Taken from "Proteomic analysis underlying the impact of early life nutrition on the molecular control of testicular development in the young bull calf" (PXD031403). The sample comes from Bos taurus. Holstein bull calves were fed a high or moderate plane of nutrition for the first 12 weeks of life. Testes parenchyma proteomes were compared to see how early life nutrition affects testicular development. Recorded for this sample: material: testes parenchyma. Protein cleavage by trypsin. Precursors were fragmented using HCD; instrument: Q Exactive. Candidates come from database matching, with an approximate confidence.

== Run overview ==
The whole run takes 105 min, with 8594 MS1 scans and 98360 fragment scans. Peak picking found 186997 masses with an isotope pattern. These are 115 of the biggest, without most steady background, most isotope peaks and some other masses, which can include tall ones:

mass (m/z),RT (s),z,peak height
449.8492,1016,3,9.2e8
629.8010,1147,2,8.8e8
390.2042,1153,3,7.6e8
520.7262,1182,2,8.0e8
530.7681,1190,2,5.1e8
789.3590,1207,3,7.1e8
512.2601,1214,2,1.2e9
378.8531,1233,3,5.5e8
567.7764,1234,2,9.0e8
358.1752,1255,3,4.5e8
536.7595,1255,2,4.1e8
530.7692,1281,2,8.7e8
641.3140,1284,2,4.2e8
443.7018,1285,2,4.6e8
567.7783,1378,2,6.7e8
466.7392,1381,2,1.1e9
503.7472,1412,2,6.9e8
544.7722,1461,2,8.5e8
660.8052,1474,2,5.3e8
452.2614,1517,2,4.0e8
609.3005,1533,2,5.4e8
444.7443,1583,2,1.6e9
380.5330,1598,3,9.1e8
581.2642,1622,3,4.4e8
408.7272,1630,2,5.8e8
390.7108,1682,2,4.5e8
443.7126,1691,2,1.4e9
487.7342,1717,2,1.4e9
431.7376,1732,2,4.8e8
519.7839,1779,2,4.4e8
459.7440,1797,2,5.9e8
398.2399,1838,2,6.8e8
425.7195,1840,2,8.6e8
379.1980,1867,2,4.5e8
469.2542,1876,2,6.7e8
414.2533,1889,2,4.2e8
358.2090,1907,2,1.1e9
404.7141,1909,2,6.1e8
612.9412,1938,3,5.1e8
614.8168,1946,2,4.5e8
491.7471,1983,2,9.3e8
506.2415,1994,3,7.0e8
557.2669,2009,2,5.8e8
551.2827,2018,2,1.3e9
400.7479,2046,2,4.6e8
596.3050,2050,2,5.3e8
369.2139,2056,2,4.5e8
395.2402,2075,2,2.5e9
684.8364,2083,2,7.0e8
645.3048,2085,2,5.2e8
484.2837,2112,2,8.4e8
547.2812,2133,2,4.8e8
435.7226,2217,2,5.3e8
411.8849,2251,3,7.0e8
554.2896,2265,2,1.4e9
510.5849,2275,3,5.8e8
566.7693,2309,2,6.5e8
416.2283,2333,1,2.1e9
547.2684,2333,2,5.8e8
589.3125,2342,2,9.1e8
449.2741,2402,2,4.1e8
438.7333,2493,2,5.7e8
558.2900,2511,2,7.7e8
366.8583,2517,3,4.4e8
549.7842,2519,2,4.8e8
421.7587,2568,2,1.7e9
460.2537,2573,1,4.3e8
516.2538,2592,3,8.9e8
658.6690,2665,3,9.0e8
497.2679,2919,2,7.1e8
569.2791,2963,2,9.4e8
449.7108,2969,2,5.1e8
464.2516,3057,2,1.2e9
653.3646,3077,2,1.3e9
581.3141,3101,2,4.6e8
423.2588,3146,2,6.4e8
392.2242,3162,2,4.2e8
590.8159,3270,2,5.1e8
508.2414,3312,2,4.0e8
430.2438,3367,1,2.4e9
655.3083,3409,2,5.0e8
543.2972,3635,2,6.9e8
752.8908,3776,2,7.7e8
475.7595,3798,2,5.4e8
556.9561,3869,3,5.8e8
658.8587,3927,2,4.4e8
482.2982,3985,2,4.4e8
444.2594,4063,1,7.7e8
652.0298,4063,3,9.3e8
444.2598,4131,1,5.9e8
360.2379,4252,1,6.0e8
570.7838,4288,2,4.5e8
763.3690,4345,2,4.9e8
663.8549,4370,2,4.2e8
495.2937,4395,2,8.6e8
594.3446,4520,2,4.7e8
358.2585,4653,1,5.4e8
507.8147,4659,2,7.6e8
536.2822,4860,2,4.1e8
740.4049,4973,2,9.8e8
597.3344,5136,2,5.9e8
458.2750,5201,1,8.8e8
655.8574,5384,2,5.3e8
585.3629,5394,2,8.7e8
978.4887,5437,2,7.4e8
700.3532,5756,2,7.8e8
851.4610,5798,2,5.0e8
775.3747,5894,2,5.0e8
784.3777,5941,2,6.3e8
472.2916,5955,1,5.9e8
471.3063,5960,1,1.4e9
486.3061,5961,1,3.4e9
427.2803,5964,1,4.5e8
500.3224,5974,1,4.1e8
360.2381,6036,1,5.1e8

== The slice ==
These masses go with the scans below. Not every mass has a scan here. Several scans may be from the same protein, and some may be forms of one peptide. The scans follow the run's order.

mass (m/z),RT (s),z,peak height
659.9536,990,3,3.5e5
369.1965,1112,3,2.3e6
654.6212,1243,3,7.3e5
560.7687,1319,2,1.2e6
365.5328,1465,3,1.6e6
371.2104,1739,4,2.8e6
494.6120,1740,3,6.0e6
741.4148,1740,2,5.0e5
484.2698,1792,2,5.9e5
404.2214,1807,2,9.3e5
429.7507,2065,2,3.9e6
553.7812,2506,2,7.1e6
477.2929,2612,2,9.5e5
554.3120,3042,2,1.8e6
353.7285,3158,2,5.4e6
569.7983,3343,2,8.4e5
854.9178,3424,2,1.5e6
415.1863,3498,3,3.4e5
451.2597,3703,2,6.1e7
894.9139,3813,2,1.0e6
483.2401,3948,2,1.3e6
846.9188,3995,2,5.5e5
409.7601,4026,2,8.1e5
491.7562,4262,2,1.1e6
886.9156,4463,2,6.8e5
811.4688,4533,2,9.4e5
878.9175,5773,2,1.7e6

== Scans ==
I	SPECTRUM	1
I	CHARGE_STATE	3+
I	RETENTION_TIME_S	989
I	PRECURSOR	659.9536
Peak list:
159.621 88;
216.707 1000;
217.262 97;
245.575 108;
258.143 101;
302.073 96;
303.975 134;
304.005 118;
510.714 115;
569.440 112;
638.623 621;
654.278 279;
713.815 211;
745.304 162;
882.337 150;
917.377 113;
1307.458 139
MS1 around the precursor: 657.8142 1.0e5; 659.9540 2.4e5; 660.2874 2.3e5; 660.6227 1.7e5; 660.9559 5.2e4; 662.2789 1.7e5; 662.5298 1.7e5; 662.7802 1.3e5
Likeliest peptide: REESNEITHSQDM(ox)EEK
Reliability: uncertain
Protein: Arginyl-tRNA--protein transferase 1 (ATE1, A0AAA9SIF0), if the peptide is right
Fragment annotation: [(882.337, "y7"), (745.304, "b6"), (713.815, "b12^2+"), (258.143, "y2-18"), (638.623, "prec-64^3+"), (654.278, "prec-17^3+")]

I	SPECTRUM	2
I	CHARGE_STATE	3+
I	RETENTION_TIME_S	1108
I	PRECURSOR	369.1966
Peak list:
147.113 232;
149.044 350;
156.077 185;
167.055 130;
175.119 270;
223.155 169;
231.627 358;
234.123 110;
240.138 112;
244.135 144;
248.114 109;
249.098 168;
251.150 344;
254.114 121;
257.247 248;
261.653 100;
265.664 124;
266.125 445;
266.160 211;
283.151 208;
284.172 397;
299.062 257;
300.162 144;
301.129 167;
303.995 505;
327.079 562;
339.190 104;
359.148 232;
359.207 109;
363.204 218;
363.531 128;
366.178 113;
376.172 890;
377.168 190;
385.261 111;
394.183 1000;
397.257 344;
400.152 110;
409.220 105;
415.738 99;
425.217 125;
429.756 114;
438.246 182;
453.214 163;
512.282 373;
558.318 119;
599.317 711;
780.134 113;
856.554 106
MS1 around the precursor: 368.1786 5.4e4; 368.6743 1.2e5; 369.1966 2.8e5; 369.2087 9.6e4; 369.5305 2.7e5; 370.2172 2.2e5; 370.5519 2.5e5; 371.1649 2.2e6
Likeliest peptide: HQQLSDLHK
Reliability: secure
Protein: RNA-binding protein 5 (RBM5, Q1RMU5)
Fragment annotation: [(147.113, "y1"), (284.172, "y2"), (397.257, "y3"), (512.282, "y4"), (599.317, "y5"), (300.162, "y5^2+"), (266.125, "b2"), (394.183, "b3"), (266.160, "y2-18"), (248.114, "b2-18"), (249.098, "b2-17"), (376.172, "b3-18"), (223.155, "internal LH-28"), (251.150, "internal LH"), (366.178, "internal DLH")]

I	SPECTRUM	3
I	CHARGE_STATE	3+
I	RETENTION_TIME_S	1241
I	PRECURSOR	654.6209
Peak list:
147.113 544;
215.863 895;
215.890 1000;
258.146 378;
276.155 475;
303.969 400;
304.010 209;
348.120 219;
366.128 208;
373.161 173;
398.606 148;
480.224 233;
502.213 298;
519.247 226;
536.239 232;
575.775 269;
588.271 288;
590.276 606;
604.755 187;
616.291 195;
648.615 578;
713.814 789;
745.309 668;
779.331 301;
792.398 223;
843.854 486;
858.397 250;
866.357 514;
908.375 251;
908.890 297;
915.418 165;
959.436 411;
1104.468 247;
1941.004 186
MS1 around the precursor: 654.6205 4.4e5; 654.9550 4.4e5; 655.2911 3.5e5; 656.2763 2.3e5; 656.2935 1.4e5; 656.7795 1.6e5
Likeliest peptide: REESNEITHSQDMEEK
Reliability: secure
Protein: Arginyl-tRNA--protein transferase 1 (ATE1, A0AAA9SIF0)
Fragment annotation: [(147.113, "y1"), (276.155, "y2"), (536.239, "y4"), (779.331, "y6"), (866.357, "y7"), (502.213, "y8^2+"), (1104.468, "y9"), (745.309, "b6"), (373.161, "b6^2+"), (858.397, "b7"), (959.436, "b8"), (480.224, "b8^2+"), (713.814, "b12^2+"), (843.854, "b14^2+"), (908.375, "b15^2+"), (258.146, "y2-18"), (648.615, "prec-18^3+")]

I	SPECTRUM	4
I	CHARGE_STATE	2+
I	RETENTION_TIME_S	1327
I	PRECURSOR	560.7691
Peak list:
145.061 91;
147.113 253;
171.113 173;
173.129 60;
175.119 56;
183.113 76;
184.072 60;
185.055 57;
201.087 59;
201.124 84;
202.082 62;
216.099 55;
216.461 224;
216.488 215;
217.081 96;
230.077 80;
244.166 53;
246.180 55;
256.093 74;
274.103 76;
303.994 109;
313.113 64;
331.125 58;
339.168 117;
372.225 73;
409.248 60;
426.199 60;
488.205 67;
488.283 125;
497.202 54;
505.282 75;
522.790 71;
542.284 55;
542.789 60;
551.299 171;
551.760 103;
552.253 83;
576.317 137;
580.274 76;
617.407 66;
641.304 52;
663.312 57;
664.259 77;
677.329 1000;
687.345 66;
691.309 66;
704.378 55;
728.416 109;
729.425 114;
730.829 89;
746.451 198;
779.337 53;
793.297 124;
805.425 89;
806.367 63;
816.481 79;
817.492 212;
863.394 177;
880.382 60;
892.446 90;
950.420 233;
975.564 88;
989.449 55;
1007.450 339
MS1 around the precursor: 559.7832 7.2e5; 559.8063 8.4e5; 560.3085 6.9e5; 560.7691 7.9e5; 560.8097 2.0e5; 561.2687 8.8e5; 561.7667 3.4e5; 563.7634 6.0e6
Likeliest peptide: LGSGEPSC(cam)SVK
Reliability: secure
Protein: Arginyl-tRNA--protein transferase 1 (ATE1, A0AAA9SIF0)
Fragment annotation: [(147.113, "y1"), (246.180, "y2"), (580.274, "y5"), (677.329, "y6"), (339.168, "y6^2+"), (806.367, "y7"), (863.394, "y8"), (950.420, "y9"), (1007.450, "y10"), (171.113, "b2"), (989.449, "y10-18"), (426.199, "b5-18"), (551.760, "prec-18^2+"), (552.253, "prec-17^2+"), (184.072, "internal GSG-18"), (202.082, "internal GSG"), (256.093, "internal SGE-18"), (274.103, "internal SGE"), (331.125, "internal GSGE")]
Apparently also in the isolation window: DNSTQAMQVK, 2+, precursor 561.27. Ions: b2 230.077, y4 505.282, y5 576.317, y6 704.378, y7 805.425

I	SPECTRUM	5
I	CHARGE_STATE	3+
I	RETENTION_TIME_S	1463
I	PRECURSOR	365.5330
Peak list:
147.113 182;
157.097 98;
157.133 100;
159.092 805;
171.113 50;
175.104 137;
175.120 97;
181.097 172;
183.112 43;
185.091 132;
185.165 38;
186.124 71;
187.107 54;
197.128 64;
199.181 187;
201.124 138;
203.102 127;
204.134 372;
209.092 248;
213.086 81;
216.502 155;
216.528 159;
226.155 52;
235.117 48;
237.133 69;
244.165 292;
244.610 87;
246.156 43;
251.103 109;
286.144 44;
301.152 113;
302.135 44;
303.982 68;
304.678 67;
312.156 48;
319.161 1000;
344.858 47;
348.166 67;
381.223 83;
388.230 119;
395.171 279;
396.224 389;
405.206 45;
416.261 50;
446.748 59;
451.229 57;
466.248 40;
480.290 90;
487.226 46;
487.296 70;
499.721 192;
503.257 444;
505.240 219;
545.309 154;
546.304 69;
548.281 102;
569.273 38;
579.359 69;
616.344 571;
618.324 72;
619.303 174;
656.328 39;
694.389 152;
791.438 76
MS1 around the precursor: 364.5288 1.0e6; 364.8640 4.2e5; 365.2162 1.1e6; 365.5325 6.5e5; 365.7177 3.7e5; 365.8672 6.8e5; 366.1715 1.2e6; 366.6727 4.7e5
Likeliest peptide: TTTPDVVHPK
Reliability: secure
Protein: Oxidation resistance protein 1 (OXR1, A5PKL1)
Fragment annotation: [(147.113, "y1"), (244.165, "y2"), (381.223, "y3"), (480.290, "y4"), (579.359, "y5"), (694.389, "y6"), (791.438, "y7"), (396.224, "y7^2+"), (446.748, "y8^2+"), (203.102, "b2"), (226.155, "y2-18"), (185.091, "b2-18"), (286.144, "b3-18"), (175.104, "a2")]

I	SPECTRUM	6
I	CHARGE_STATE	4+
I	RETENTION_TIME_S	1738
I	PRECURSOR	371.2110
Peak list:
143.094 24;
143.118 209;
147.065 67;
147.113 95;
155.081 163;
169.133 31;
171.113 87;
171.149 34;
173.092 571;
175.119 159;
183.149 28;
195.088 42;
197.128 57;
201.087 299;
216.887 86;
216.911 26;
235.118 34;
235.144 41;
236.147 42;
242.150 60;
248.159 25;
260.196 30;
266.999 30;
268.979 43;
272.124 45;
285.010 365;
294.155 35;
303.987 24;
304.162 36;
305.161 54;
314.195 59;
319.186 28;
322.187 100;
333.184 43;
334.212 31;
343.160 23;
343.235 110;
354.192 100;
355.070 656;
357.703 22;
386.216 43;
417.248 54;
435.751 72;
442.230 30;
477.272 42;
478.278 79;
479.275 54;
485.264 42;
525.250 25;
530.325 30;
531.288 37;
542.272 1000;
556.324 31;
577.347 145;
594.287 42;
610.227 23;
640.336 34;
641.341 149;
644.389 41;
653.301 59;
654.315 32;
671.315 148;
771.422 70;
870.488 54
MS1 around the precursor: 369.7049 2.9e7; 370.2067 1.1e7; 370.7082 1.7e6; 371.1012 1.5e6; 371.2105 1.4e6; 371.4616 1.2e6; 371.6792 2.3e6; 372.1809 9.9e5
Likeliest peptide: AVAEAAVVGHPHPVK
Reliability: secure
Protein: Propionate--CoA ligase (ACSS2, A0A3Q1MB37)
Fragment annotation: [(147.113, "y1"), (343.235, "y3"), (577.347, "y5"), (357.703, "y6^2+"), (771.422, "y7"), (386.216, "y7^2+"), (870.488, "y8"), (435.751, "y8^2+"), (556.324, "y11^2+"), (171.113, "b2"), (242.150, "b3"), (442.230, "b5"), (143.118, "a2")]

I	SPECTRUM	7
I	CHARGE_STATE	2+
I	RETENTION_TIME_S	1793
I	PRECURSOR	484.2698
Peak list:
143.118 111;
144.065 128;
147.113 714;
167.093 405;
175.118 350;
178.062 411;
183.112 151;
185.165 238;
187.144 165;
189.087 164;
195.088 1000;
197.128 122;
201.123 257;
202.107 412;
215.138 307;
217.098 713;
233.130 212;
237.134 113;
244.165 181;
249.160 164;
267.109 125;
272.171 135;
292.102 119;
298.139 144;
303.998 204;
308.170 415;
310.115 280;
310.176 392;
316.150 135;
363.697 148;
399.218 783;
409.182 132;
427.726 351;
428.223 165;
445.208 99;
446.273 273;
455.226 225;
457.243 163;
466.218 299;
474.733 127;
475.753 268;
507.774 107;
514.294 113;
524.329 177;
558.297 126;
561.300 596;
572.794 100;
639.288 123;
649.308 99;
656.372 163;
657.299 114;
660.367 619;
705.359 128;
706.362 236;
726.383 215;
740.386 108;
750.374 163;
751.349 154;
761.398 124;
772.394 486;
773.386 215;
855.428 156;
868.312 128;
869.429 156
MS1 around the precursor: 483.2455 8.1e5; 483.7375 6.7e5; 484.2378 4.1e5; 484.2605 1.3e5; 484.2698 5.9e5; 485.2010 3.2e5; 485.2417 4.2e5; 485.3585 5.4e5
Likeliest peptide: LGHVDLASR
Reliability: secure
Protein: Leucyl-cystinyl aminopeptidase (LNPEP, A0A3Q1MG97)
Fragment annotation: [(175.118, "y1"), (446.273, "y4"), (561.300, "y5"), (660.367, "y6"), (399.218, "y7^2+"), (427.726, "y8^2+"), (308.170, "b3"), (143.118, "a2"), (475.753, "prec-17^2+"), (409.182, "internal GHVD")]

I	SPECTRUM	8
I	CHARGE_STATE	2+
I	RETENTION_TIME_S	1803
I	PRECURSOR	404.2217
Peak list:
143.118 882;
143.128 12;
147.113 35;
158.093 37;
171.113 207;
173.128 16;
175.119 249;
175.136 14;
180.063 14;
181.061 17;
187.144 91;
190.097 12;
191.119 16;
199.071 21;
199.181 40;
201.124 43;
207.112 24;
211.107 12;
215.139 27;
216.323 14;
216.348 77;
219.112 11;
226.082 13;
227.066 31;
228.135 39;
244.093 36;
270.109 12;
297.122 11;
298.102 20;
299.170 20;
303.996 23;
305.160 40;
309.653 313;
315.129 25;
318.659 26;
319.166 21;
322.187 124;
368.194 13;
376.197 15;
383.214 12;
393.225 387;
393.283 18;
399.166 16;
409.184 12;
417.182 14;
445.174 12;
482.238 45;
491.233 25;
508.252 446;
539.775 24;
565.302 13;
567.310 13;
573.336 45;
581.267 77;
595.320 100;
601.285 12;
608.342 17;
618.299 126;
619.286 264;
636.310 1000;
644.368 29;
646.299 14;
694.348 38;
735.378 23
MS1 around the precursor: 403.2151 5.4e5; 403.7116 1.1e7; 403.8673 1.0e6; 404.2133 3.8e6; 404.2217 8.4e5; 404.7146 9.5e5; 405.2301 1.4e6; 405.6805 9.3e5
Likeliest peptide: LSVEGFR
Reliability: probable
Protein: Kinase (IP6K3, A5D7G3)
Fragment annotation: [(175.119, "y1"), (322.187, "y2"), (508.252, "y4"), (694.348, "y6"), (201.124, "b2"), (158.093, "y1-17"), (305.160, "y2-17"), (173.128, "a2")]
Apparently also in the isolation window: AVQDAFR, 2+, precursor 403.71. Ions: b2 171.113, b3 299.170, y3 393.225, y5 636.310, y6 735.378

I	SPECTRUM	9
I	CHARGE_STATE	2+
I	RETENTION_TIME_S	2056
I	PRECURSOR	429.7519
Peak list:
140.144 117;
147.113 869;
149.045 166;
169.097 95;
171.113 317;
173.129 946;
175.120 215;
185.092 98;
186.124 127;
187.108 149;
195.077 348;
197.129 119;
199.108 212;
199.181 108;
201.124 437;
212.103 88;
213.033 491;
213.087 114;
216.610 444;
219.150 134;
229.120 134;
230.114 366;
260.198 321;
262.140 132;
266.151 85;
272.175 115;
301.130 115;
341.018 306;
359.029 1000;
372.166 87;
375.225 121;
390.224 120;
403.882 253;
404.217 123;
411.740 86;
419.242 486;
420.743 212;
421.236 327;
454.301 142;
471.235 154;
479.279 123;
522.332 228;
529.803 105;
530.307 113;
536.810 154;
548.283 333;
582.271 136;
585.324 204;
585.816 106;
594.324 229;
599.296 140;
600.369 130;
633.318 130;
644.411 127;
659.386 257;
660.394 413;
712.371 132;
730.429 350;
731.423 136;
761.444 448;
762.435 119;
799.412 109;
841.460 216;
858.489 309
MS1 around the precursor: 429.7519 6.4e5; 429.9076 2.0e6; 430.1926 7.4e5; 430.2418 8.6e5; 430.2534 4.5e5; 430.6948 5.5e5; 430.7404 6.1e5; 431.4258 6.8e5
Likeliest peptide: no confident match

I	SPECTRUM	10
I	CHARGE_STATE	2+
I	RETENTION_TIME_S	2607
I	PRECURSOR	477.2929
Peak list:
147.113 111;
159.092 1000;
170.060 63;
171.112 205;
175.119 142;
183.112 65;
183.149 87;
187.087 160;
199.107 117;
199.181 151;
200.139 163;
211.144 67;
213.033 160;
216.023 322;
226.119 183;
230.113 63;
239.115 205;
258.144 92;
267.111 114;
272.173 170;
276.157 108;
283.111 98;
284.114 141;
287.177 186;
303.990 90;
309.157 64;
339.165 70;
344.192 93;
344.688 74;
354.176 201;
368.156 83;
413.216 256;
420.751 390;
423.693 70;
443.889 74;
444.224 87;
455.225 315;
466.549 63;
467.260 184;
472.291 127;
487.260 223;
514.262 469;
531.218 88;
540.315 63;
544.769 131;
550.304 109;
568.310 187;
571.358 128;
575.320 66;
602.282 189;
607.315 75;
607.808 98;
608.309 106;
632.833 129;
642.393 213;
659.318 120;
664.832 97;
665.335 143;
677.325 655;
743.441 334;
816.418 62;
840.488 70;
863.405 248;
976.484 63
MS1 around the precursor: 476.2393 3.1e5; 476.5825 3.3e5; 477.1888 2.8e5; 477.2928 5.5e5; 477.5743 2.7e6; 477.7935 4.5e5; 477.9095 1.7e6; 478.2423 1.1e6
Likeliest peptide: LPTAVTPVR
Reliability: probable
Protein: Leucyl-cystinyl aminopeptidase (LNPEP, A0A3Q1MG97)
Fragment annotation: [(175.119, "y1"), (472.291, "y4"), (571.358, "y5"), (642.393, "y6"), (743.441, "y7"), (840.488, "y8"), (420.751, "y8^2+"), (211.144, "b2"), (183.149, "a2")]

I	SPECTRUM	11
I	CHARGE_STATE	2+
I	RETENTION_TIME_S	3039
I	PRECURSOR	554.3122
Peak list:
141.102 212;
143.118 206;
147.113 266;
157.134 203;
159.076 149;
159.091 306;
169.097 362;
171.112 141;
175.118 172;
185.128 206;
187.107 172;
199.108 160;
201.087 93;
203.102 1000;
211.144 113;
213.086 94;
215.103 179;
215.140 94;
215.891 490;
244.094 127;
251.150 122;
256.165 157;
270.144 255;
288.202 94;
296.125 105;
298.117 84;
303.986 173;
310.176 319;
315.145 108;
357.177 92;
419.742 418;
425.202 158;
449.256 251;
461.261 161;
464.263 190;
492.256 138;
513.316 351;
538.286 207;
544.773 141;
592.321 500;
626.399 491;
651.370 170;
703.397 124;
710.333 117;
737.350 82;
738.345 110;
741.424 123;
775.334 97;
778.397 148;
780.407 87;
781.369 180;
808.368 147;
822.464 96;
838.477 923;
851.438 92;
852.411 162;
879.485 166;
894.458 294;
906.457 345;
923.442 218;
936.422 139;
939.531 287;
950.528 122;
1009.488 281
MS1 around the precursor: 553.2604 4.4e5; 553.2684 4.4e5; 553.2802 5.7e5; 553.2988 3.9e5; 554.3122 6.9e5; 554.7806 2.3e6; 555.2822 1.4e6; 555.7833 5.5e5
Likeliest peptide: APTPDLPIQR
Reliability: secure
Protein: Immunoglobulin superfamily DCC subclass member 4 (IGDCC4, F1MGX7)
Fragment annotation: [(175.118, "y1"), (513.316, "y4"), (626.399, "y5"), (741.424, "y6"), (838.477, "y7"), (419.742, "y7^2+"), (939.531, "y8"), (169.097, "b2"), (270.144, "b3"), (461.261, "y8-18^2+"), (141.102, "a2")]

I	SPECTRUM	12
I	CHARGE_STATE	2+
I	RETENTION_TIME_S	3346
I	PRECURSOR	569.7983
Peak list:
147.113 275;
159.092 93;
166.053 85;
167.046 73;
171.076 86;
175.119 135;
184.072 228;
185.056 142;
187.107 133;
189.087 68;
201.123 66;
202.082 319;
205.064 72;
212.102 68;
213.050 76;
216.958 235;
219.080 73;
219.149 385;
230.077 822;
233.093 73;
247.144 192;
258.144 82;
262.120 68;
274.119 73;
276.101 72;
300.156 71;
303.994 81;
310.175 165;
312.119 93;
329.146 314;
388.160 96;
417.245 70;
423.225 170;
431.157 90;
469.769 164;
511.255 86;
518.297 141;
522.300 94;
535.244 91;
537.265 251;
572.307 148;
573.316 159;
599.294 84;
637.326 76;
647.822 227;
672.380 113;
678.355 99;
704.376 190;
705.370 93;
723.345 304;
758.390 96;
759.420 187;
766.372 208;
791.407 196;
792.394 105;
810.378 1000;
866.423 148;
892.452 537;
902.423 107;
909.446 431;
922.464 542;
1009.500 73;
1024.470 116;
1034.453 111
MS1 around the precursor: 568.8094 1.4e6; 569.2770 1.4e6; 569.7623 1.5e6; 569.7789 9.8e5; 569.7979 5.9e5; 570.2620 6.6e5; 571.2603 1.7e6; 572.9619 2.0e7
Likeliest peptide: VSSQTNFLSR
Reliability: probable
Protein: Sphingomyelin synthase 2 (SGMS2, E1BNX6)
Fragment annotation: [(175.119, "y1"), (522.300, "y4"), (187.107, "b2"), (511.255, "y9-18^2+")]
Apparently also in the isolation window: NDVSWNFEK, 2+, precursor 569.76. Ions: y1 147.113, b2 230.077, b3 329.146, y3 423.225, y4 537.265, y5 723.345, y6 810.378, y7 909.446, y8 1024.470

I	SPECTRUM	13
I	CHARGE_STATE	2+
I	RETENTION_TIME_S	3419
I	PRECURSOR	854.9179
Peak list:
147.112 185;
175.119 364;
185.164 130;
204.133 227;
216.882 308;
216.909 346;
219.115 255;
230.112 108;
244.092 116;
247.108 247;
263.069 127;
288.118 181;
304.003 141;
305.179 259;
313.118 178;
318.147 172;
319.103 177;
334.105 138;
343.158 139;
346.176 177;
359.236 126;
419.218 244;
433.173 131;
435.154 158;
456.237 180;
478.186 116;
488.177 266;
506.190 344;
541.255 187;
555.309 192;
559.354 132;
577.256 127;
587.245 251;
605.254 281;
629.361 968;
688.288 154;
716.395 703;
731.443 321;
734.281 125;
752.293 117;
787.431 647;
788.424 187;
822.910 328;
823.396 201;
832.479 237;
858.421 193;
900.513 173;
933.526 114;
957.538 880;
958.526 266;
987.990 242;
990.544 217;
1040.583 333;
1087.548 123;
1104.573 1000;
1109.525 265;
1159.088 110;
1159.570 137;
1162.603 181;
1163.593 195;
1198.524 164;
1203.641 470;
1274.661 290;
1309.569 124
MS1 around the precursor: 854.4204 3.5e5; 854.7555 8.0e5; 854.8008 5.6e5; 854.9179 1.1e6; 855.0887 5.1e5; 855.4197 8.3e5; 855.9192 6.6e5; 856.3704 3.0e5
Likeliest peptide: TADM(ox)AVM(ox)GLASPLNTGK
Reliability: secure
Protein: Collagen type XV alpha 1 chain (COL15A1, F1MUC5)
Fragment annotation: [(147.112, "y1"), (204.133, "y2"), (305.179, "y3"), (419.218, "y4"), (629.361, "y6"), (716.395, "y7"), (787.431, "y8"), (900.513, "y9"), (957.538, "y10"), (1104.573, "y11"), (1203.641, "y12"), (1274.661, "y13"), (288.118, "b3"), (435.154, "b4"), (506.190, "b5"), (605.254, "b6"), (752.293, "b7"), (1087.548, "y11-17"), (488.177, "b5-18"), (587.245, "b6-18"), (734.281, "b7-18"), (822.910, "prec-64^2+"), (219.115, "internal VM(ox)-28"), (247.108, "internal VM(ox)"), (263.069, "internal DM(ox)"), (318.147, "internal M(ox)AV"), (334.105, "internal ADM(ox)"), (433.173, "internal DM(ox)AV")]

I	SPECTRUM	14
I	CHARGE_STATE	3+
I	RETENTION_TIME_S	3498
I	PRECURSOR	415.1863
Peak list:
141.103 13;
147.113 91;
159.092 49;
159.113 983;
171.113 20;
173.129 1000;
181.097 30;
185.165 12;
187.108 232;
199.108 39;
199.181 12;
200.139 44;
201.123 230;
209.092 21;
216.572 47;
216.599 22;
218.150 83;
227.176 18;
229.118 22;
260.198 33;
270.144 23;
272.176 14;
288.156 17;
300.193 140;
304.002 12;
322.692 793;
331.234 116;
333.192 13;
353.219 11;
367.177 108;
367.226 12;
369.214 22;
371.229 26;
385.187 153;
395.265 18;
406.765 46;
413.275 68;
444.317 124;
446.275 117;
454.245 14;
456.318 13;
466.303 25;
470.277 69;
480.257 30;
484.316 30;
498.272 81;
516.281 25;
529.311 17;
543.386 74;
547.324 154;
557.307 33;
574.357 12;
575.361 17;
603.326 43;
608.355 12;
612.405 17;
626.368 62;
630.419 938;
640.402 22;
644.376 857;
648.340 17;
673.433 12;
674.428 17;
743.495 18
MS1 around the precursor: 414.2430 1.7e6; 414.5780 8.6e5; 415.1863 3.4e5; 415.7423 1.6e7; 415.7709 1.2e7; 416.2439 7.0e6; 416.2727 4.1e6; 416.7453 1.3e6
Likeliest peptide: no peptide assigned

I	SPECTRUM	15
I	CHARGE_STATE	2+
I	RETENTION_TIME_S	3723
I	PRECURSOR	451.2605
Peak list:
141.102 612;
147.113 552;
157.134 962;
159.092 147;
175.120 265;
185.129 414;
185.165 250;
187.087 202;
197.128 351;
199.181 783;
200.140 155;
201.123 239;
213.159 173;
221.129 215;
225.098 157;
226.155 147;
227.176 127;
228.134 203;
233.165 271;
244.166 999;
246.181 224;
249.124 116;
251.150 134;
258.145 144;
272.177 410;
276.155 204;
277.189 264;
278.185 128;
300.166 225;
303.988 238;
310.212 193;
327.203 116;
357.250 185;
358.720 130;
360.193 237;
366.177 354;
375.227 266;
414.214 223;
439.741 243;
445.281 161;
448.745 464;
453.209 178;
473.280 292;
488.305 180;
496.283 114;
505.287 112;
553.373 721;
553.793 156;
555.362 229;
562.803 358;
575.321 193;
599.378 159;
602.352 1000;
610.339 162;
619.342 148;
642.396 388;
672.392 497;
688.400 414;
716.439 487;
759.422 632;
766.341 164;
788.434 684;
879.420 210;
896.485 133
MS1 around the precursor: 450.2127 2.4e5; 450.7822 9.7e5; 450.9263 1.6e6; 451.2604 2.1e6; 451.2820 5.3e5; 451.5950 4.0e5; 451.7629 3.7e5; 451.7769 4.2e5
Likeliest peptide: LWNIVEK
Reliability: secure
Protein: Propionate--CoA ligase (ACSS2, A0A3Q1MB37)
Fragment annotation: [(147.113, "y1"), (276.155, "y2"), (375.227, "y3"), (488.305, "y4"), (602.352, "y5"), (788.434, "y6"), (300.166, "b2"), (414.214, "b3"), (258.145, "y2-18"), (272.177, "a2"), (327.203, "internal NIV"), (159.092, "immonium W")]

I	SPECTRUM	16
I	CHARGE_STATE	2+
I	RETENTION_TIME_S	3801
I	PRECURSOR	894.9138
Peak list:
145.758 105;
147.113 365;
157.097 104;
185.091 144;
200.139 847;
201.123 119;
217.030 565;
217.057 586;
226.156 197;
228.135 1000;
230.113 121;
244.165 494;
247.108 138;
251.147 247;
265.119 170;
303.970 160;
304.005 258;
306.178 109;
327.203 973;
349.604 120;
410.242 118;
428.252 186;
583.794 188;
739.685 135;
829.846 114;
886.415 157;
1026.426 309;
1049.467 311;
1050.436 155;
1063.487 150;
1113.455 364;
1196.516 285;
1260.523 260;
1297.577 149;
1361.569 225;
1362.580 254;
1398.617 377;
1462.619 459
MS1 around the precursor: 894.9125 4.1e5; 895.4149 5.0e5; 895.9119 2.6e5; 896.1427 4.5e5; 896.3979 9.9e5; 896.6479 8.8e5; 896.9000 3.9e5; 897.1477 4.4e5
Likeliest peptide: NLVTTFSNM(ox)DDM(ox)LQK
Reliability: secure
Protein: Collagen type XV alpha 1 chain (COL15A1, F1MUC5)
Fragment annotation: [(147.113, "y1"), (1026.426, "y8"), (1113.455, "y9"), (1260.523, "y10"), (1361.569, "y11"), (1462.619, "y12"), (228.135, "b2"), (327.203, "b3"), (428.252, "b4"), (1297.577, "y11-64"), (1398.617, "y12-64"), (410.242, "b4-18"), (200.139, "a2"), (201.123, "internal VT"), (1362.580, "y11 isotope")]

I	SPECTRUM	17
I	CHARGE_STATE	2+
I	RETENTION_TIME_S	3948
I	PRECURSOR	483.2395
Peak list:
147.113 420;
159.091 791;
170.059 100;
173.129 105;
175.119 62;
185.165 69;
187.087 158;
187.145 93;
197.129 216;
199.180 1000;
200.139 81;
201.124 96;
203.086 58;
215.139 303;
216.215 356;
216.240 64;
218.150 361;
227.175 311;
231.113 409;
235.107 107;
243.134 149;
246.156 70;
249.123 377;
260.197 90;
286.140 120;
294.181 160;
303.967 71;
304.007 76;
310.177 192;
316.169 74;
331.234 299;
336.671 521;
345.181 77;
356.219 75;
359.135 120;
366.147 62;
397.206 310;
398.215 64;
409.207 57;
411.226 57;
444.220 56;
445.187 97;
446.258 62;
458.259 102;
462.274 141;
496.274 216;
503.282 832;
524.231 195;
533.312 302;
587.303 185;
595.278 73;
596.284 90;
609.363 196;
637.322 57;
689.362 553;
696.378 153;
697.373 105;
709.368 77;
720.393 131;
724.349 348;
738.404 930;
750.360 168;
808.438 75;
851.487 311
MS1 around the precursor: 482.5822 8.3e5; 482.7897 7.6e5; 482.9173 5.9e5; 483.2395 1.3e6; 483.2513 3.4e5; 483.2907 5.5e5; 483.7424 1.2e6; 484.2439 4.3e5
Likeliest peptide: EFWGDIAK
Reliability: probable
Protein: Propionate--CoA ligase (ACSS2, A0A3Q1MB37)
Fragment annotation: [(147.113, "y1"), (218.150, "y2"), (331.234, "y3"), (446.258, "y4"), (503.282, "y5"), (689.362, "y6"), (345.181, "y6^2+"), (200.139, "y2-18"), (201.124, "y2-17"), (336.671, "y6-17^2+"), (445.187, "b3-18"), (249.123, "a2"), (286.140, "internal GDI"), (359.135, "internal WGD"), (159.091, "immonium W")]
Apparently also in the isolation window: LLEIVSYK, 2+, precursor 482.79. Ions: b2 227.175, y2 310.177, b3 356.219, y3 397.206, y4 496.274, y5 609.363, y6 738.404, y7 851.487

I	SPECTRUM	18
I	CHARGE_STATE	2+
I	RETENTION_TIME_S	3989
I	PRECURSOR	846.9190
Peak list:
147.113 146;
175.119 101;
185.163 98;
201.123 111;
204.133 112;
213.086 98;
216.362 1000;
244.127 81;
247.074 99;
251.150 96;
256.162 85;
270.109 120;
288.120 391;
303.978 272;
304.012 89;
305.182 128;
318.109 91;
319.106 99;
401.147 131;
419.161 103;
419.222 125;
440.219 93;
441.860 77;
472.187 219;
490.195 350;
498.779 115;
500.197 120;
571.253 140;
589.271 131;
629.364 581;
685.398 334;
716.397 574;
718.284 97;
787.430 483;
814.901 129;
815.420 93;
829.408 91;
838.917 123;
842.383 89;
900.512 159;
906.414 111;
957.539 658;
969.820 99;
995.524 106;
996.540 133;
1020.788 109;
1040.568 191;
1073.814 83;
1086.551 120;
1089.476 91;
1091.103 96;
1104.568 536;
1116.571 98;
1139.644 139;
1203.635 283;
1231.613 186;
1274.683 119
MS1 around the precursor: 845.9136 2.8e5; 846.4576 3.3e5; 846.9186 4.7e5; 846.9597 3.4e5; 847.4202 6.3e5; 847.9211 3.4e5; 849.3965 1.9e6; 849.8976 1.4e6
Against scan 13, the neutral mass is about 16.00 Da lighter. Recurring here: scan 13's y6, y7, y8, y9, y10, y11, y12 and y13. Shifted by that mass: scan 13's b4 to 419.161, b5 to 490.195.
Likeliest peptide: TADMAVM(ox)GLASPLNTGK
Reliability: secure
Protein: Collagen type XV alpha 1 chain (COL15A1, F1MUC5)
Fragment annotation: [(147.113, "y1"), (204.133, "y2"), (305.182, "y3"), (419.222, "y4"), (629.364, "y6"), (716.397, "y7"), (787.430, "y8"), (900.512, "y9"), (957.539, "y10"), (1104.568, "y11"), (1203.635, "y12"), (1274.683, "y13"), (288.120, "b3"), (419.161, "b4"), (490.195, "b5"), (589.271, "b6"), (906.414, "b9"), (1086.551, "y11-18"), (1139.644, "y12-64"), (270.109, "b3-18"), (401.147, "b4-18"), (472.187, "b5-18"), (571.253, "b6-18"), (718.284, "b7-18"), (247.074, "internal DM")]

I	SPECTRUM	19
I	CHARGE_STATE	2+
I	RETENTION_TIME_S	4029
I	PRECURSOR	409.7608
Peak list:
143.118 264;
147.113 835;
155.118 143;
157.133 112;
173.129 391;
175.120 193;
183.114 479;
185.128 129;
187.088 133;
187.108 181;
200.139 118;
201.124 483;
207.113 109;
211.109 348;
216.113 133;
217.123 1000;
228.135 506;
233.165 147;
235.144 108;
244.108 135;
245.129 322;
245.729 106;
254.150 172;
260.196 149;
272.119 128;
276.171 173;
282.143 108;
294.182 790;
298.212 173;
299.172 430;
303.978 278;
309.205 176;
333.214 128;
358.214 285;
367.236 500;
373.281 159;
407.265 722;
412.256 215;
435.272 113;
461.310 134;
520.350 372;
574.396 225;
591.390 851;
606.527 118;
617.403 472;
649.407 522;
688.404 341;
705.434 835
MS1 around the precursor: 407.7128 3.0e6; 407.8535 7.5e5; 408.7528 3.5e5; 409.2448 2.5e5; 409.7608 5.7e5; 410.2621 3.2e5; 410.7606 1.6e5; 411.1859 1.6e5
Likeliest peptide: NLALFLK
Reliability: probable
Runners-up: LNALFLK (outside chance)
Protein: Fibrocystin-L (PKHD1L1, A0A3Q1MSR4)
Fragment annotation (top candidate): [(147.113, "y1"), (260.196, "y2"), (407.265, "y3"), (520.350, "y4"), (591.390, "y5"), (228.135, "b2"), (299.172, "b3"), (412.256, "b4"), (211.109, "b2-17"), (282.143, "b3-17"), (200.139, "a2"), (298.212, "internal LAL")]

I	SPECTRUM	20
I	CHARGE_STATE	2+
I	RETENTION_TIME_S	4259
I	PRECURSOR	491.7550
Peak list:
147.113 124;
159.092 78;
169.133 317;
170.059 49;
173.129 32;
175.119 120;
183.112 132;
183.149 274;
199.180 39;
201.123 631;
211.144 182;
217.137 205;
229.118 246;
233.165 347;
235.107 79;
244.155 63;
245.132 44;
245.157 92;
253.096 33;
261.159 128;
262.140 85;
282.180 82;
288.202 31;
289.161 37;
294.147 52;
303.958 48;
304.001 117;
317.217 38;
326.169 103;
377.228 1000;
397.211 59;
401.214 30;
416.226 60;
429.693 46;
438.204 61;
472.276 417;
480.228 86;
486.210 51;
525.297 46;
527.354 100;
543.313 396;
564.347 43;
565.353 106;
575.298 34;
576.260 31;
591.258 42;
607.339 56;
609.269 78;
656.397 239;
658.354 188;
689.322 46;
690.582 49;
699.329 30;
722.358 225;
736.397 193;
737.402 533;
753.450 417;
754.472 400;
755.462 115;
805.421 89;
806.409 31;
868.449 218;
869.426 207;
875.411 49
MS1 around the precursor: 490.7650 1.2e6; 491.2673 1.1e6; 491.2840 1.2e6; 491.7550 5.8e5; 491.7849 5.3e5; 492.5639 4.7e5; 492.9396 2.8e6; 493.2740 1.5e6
Likeliest peptide: IFIEWM(ox)K
Reliability: probable
Protein: Propionate--CoA ligase (ACSS2, A0A3Q1MB37)
Fragment annotation: [(147.113, "y1"), (294.147, "y2"), (480.228, "y3"), (609.269, "y4"), (722.358, "y5"), (869.426, "y6"), (261.159, "b2"), (416.226, "y3-64"), (591.258, "y4-18"), (658.354, "y5-64"), (805.421, "y6-64"), (233.165, "a2"), (159.092, "immonium W")]
Apparently also in the isolation window: IDPLAPLDK, 2+, precursor 491.28. Ions: b2 229.118, y2 262.140, b3 326.169, y4 472.276, y5 543.313, y6 656.397, y7 753.450

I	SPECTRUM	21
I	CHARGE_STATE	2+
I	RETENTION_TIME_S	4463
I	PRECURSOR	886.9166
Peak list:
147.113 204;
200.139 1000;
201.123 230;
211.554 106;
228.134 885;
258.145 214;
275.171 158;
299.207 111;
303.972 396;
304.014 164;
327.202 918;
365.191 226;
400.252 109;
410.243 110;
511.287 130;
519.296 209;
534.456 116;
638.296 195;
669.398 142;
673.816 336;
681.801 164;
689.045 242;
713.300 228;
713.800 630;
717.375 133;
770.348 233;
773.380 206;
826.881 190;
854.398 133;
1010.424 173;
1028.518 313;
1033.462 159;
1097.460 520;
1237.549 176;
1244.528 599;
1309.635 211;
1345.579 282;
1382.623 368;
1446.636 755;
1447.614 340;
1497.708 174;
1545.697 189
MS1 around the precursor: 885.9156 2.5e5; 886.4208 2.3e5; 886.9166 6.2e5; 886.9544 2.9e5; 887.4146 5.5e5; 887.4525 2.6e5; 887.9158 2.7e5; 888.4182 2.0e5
Relative to scan 16, the neutral mass is about 15.99 Da lighter. The peaks in common include scan 16's b2, b3 and y1. Moved by the same mass: that scan's y8 to 1010.424, y9 to 1097.460, y10 to 1244.528, y11 to 1345.579, y12 to 1446.636.
Likeliest peptide: NLVTTFSNM(ox)DDMLQK
Reliability: probable
Protein: Collagen type XV alpha 1 chain (COL15A1, F1MUC5)
Fragment annotation: [(147.113, "y1"), (275.171, "y2"), (519.296, "y4"), (1010.424, "y8"), (1097.460, "y9"), (1244.528, "y10"), (1345.579, "y11"), (1446.636, "y12"), (1545.697, "y13"), (228.134, "b2"), (327.202, "b3"), (258.145, "y2-17"), (1033.462, "y9-64"), (1382.623, "y12-64"), (410.243, "b4-18"), (511.287, "b5-18"), (200.139, "a2"), (299.207, "a3"), (201.123, "internal VT")]

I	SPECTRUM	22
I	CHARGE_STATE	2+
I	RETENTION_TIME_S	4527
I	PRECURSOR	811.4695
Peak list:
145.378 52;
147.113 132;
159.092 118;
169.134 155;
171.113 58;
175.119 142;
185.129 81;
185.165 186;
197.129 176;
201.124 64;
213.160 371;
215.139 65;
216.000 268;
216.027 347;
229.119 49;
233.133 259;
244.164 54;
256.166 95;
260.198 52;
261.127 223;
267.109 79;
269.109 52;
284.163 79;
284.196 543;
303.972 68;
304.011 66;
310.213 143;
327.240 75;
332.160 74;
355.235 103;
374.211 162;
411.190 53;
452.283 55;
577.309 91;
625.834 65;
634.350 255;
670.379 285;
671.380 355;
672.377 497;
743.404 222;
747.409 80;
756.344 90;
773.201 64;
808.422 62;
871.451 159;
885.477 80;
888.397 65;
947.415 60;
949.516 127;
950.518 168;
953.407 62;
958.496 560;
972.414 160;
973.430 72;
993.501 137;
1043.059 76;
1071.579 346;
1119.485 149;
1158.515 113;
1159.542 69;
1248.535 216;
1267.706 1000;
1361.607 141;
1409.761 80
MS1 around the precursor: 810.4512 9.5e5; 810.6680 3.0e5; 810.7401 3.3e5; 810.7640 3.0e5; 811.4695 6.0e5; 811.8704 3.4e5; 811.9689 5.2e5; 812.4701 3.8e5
Likeliest peptide: VLAAPVISQAPEALSR
Reliability: secure
Protein: Immunoglobulin superfamily DCC subclass member 4 (IGDCC4, F1MGX7)
Fragment annotation: [(175.119, "y1"), (672.377, "y6"), (743.404, "y7"), (871.451, "y8"), (958.496, "y9"), (1071.579, "y10"), (1267.706, "y12"), (634.350, "y12^2+"), (1409.761, "y14"), (213.160, "b2"), (284.196, "b3"), (355.235, "b4"), (452.283, "b5"), (577.309, "y11-17^2+"), (625.834, "y12-17^2+"), (185.165, "a2"), (327.240, "a4"), (169.134, "internal PV-28"), (185.129, "internal LA"), (197.129, "internal PV"), (201.124, "internal IS"), (256.166, "internal LAA"), (310.213, "internal PVI")]

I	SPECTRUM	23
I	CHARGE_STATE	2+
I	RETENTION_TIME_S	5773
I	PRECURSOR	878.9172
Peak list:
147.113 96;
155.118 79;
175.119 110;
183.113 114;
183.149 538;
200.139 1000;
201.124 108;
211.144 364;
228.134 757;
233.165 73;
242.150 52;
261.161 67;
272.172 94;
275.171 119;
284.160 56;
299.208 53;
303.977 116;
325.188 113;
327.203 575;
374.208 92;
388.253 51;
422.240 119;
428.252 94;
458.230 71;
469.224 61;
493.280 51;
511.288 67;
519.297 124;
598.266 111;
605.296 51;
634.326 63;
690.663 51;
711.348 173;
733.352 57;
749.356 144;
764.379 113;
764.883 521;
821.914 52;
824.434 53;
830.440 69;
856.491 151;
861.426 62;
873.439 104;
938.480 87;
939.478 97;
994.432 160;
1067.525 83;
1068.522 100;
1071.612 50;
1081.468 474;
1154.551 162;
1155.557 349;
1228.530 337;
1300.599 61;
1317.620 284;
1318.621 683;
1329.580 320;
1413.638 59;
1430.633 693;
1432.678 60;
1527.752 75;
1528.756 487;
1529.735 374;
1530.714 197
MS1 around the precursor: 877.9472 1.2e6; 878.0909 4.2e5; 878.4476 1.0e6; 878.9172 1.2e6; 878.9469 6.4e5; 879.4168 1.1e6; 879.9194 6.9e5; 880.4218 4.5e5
Against scan 21, this peptide measures about 16.00 Da lighter. Shared peaks include that scan's b2, b3, y1, y2 and y4. Shifted by that mass: that scan's y8 to 994.432, y9 to 1081.468, y10 to 1228.530, y11 to 1329.580, y12 to 1430.633.
Likeliest peptide: NLVTTFSNMDDMLQK
Reliability: secure
Protein: Collagen type XV alpha 1 chain (COL15A1, F1MUC5)
Fragment annotation: [(147.113, "y1"), (275.171, "y2"), (388.253, "y3"), (519.297, "y4"), (634.326, "y5"), (749.356, "y6"), (994.432, "y8"), (1081.468, "y9"), (1228.530, "y10"), (1329.580, "y11"), (1430.633, "y12"), (228.134, "b2"), (327.203, "b3"), (428.252, "b4"), (511.288, "b5-18"), (200.139, "a2"), (299.208, "a3"), (183.113, "internal VT-18"), (201.124, "internal VT"), (242.150, "internal LQ")]

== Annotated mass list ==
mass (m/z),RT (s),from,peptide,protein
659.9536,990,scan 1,REESNEITHSQDM(ox)EEK (uncertain),"ATE1, if the peptide is right"
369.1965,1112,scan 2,HQQLSDLHK,RBM5
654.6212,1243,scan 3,REESNEITHSQDMEEK,ATE1
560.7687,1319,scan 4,LGSGEPSC(cam)SVK,ATE1
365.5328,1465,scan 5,TTTPDVVHPK,OXR1
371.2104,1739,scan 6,AVAEAAVVGHPHPVK,ACSS2
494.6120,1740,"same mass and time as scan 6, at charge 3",AVAEAAVVGHPHPVK,ACSS2
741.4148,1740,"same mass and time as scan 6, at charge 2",AVAEAAVVGHPHPVK,ACSS2
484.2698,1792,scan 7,LGHVDLASR,LNPEP
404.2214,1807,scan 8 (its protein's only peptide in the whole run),LSVEGFR,IP6K3 (rests on one peptide)
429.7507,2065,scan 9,unlabelled,-
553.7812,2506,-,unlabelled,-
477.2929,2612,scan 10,LPTAVTPVR,LNPEP
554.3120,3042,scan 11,APTPDLPIQR,IGDCC4
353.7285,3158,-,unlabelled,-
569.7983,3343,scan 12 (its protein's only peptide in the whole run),VSSQTNFLSR,SGMS2 (rests on one peptide)
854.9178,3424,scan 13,TADM(ox)AVM(ox)GLASPLNTGK,COL15A1
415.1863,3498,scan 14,unlabelled,-
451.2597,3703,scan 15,LWNIVEK,ACSS2
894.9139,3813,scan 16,NLVTTFSNM(ox)DDM(ox)LQK,COL15A1
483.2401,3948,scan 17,EFWGDIAK,ACSS2
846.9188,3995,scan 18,TADMAVM(ox)GLASPLNTGK,COL15A1
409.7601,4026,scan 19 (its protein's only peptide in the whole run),NLALFLK,PKHD1L1 (rests on one peptide)
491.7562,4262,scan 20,IFIEWM(ox)K,ACSS2
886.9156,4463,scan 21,NLVTTFSNM(ox)DDMLQK,COL15A1
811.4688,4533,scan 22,VLAAPVISQAPEALSR,IGDCC4
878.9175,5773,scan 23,NLVTTFSNMDDMLQK,COL15A1

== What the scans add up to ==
- Scans 3 and 4: 2 peptides of Arginyl-tRNA--protein transferase 1 (ATE1, A0AAA9SIF0). These scans cover residues 161-187 of its 561 residues. Scan 1 may belong here too.
- Scans 6, 15, 17 and 20: 4 peptides of Propionate--CoA ligase (ACSS2, A0A3Q1MB37). These scans cover residues 138-145, 169-175, 485-491 and 684-698 of its 792 residues.
- Scans 7 and 10: 2 peptides of Leucyl-cystinyl aminopeptidase (LNPEP, A0A3Q1MG97). These scans cover residues 168-176 and 812-820 of its 1055 residues.
- Scans 11 and 22: 2 peptides of Immunoglobulin superfamily DCC subclass member 4 (IGDCC4, F1MGX7). These scans cover residues 331-346 and 739-748 of its 1252 residues.
- Scans 13, 16, 18, 21 and 23: 2 peptides of Collagen type XV alpha 1 chain (COL15A1, F1MUC5). These scans cover residues 1128-1142 and 1339-1355 of its 1383 residues.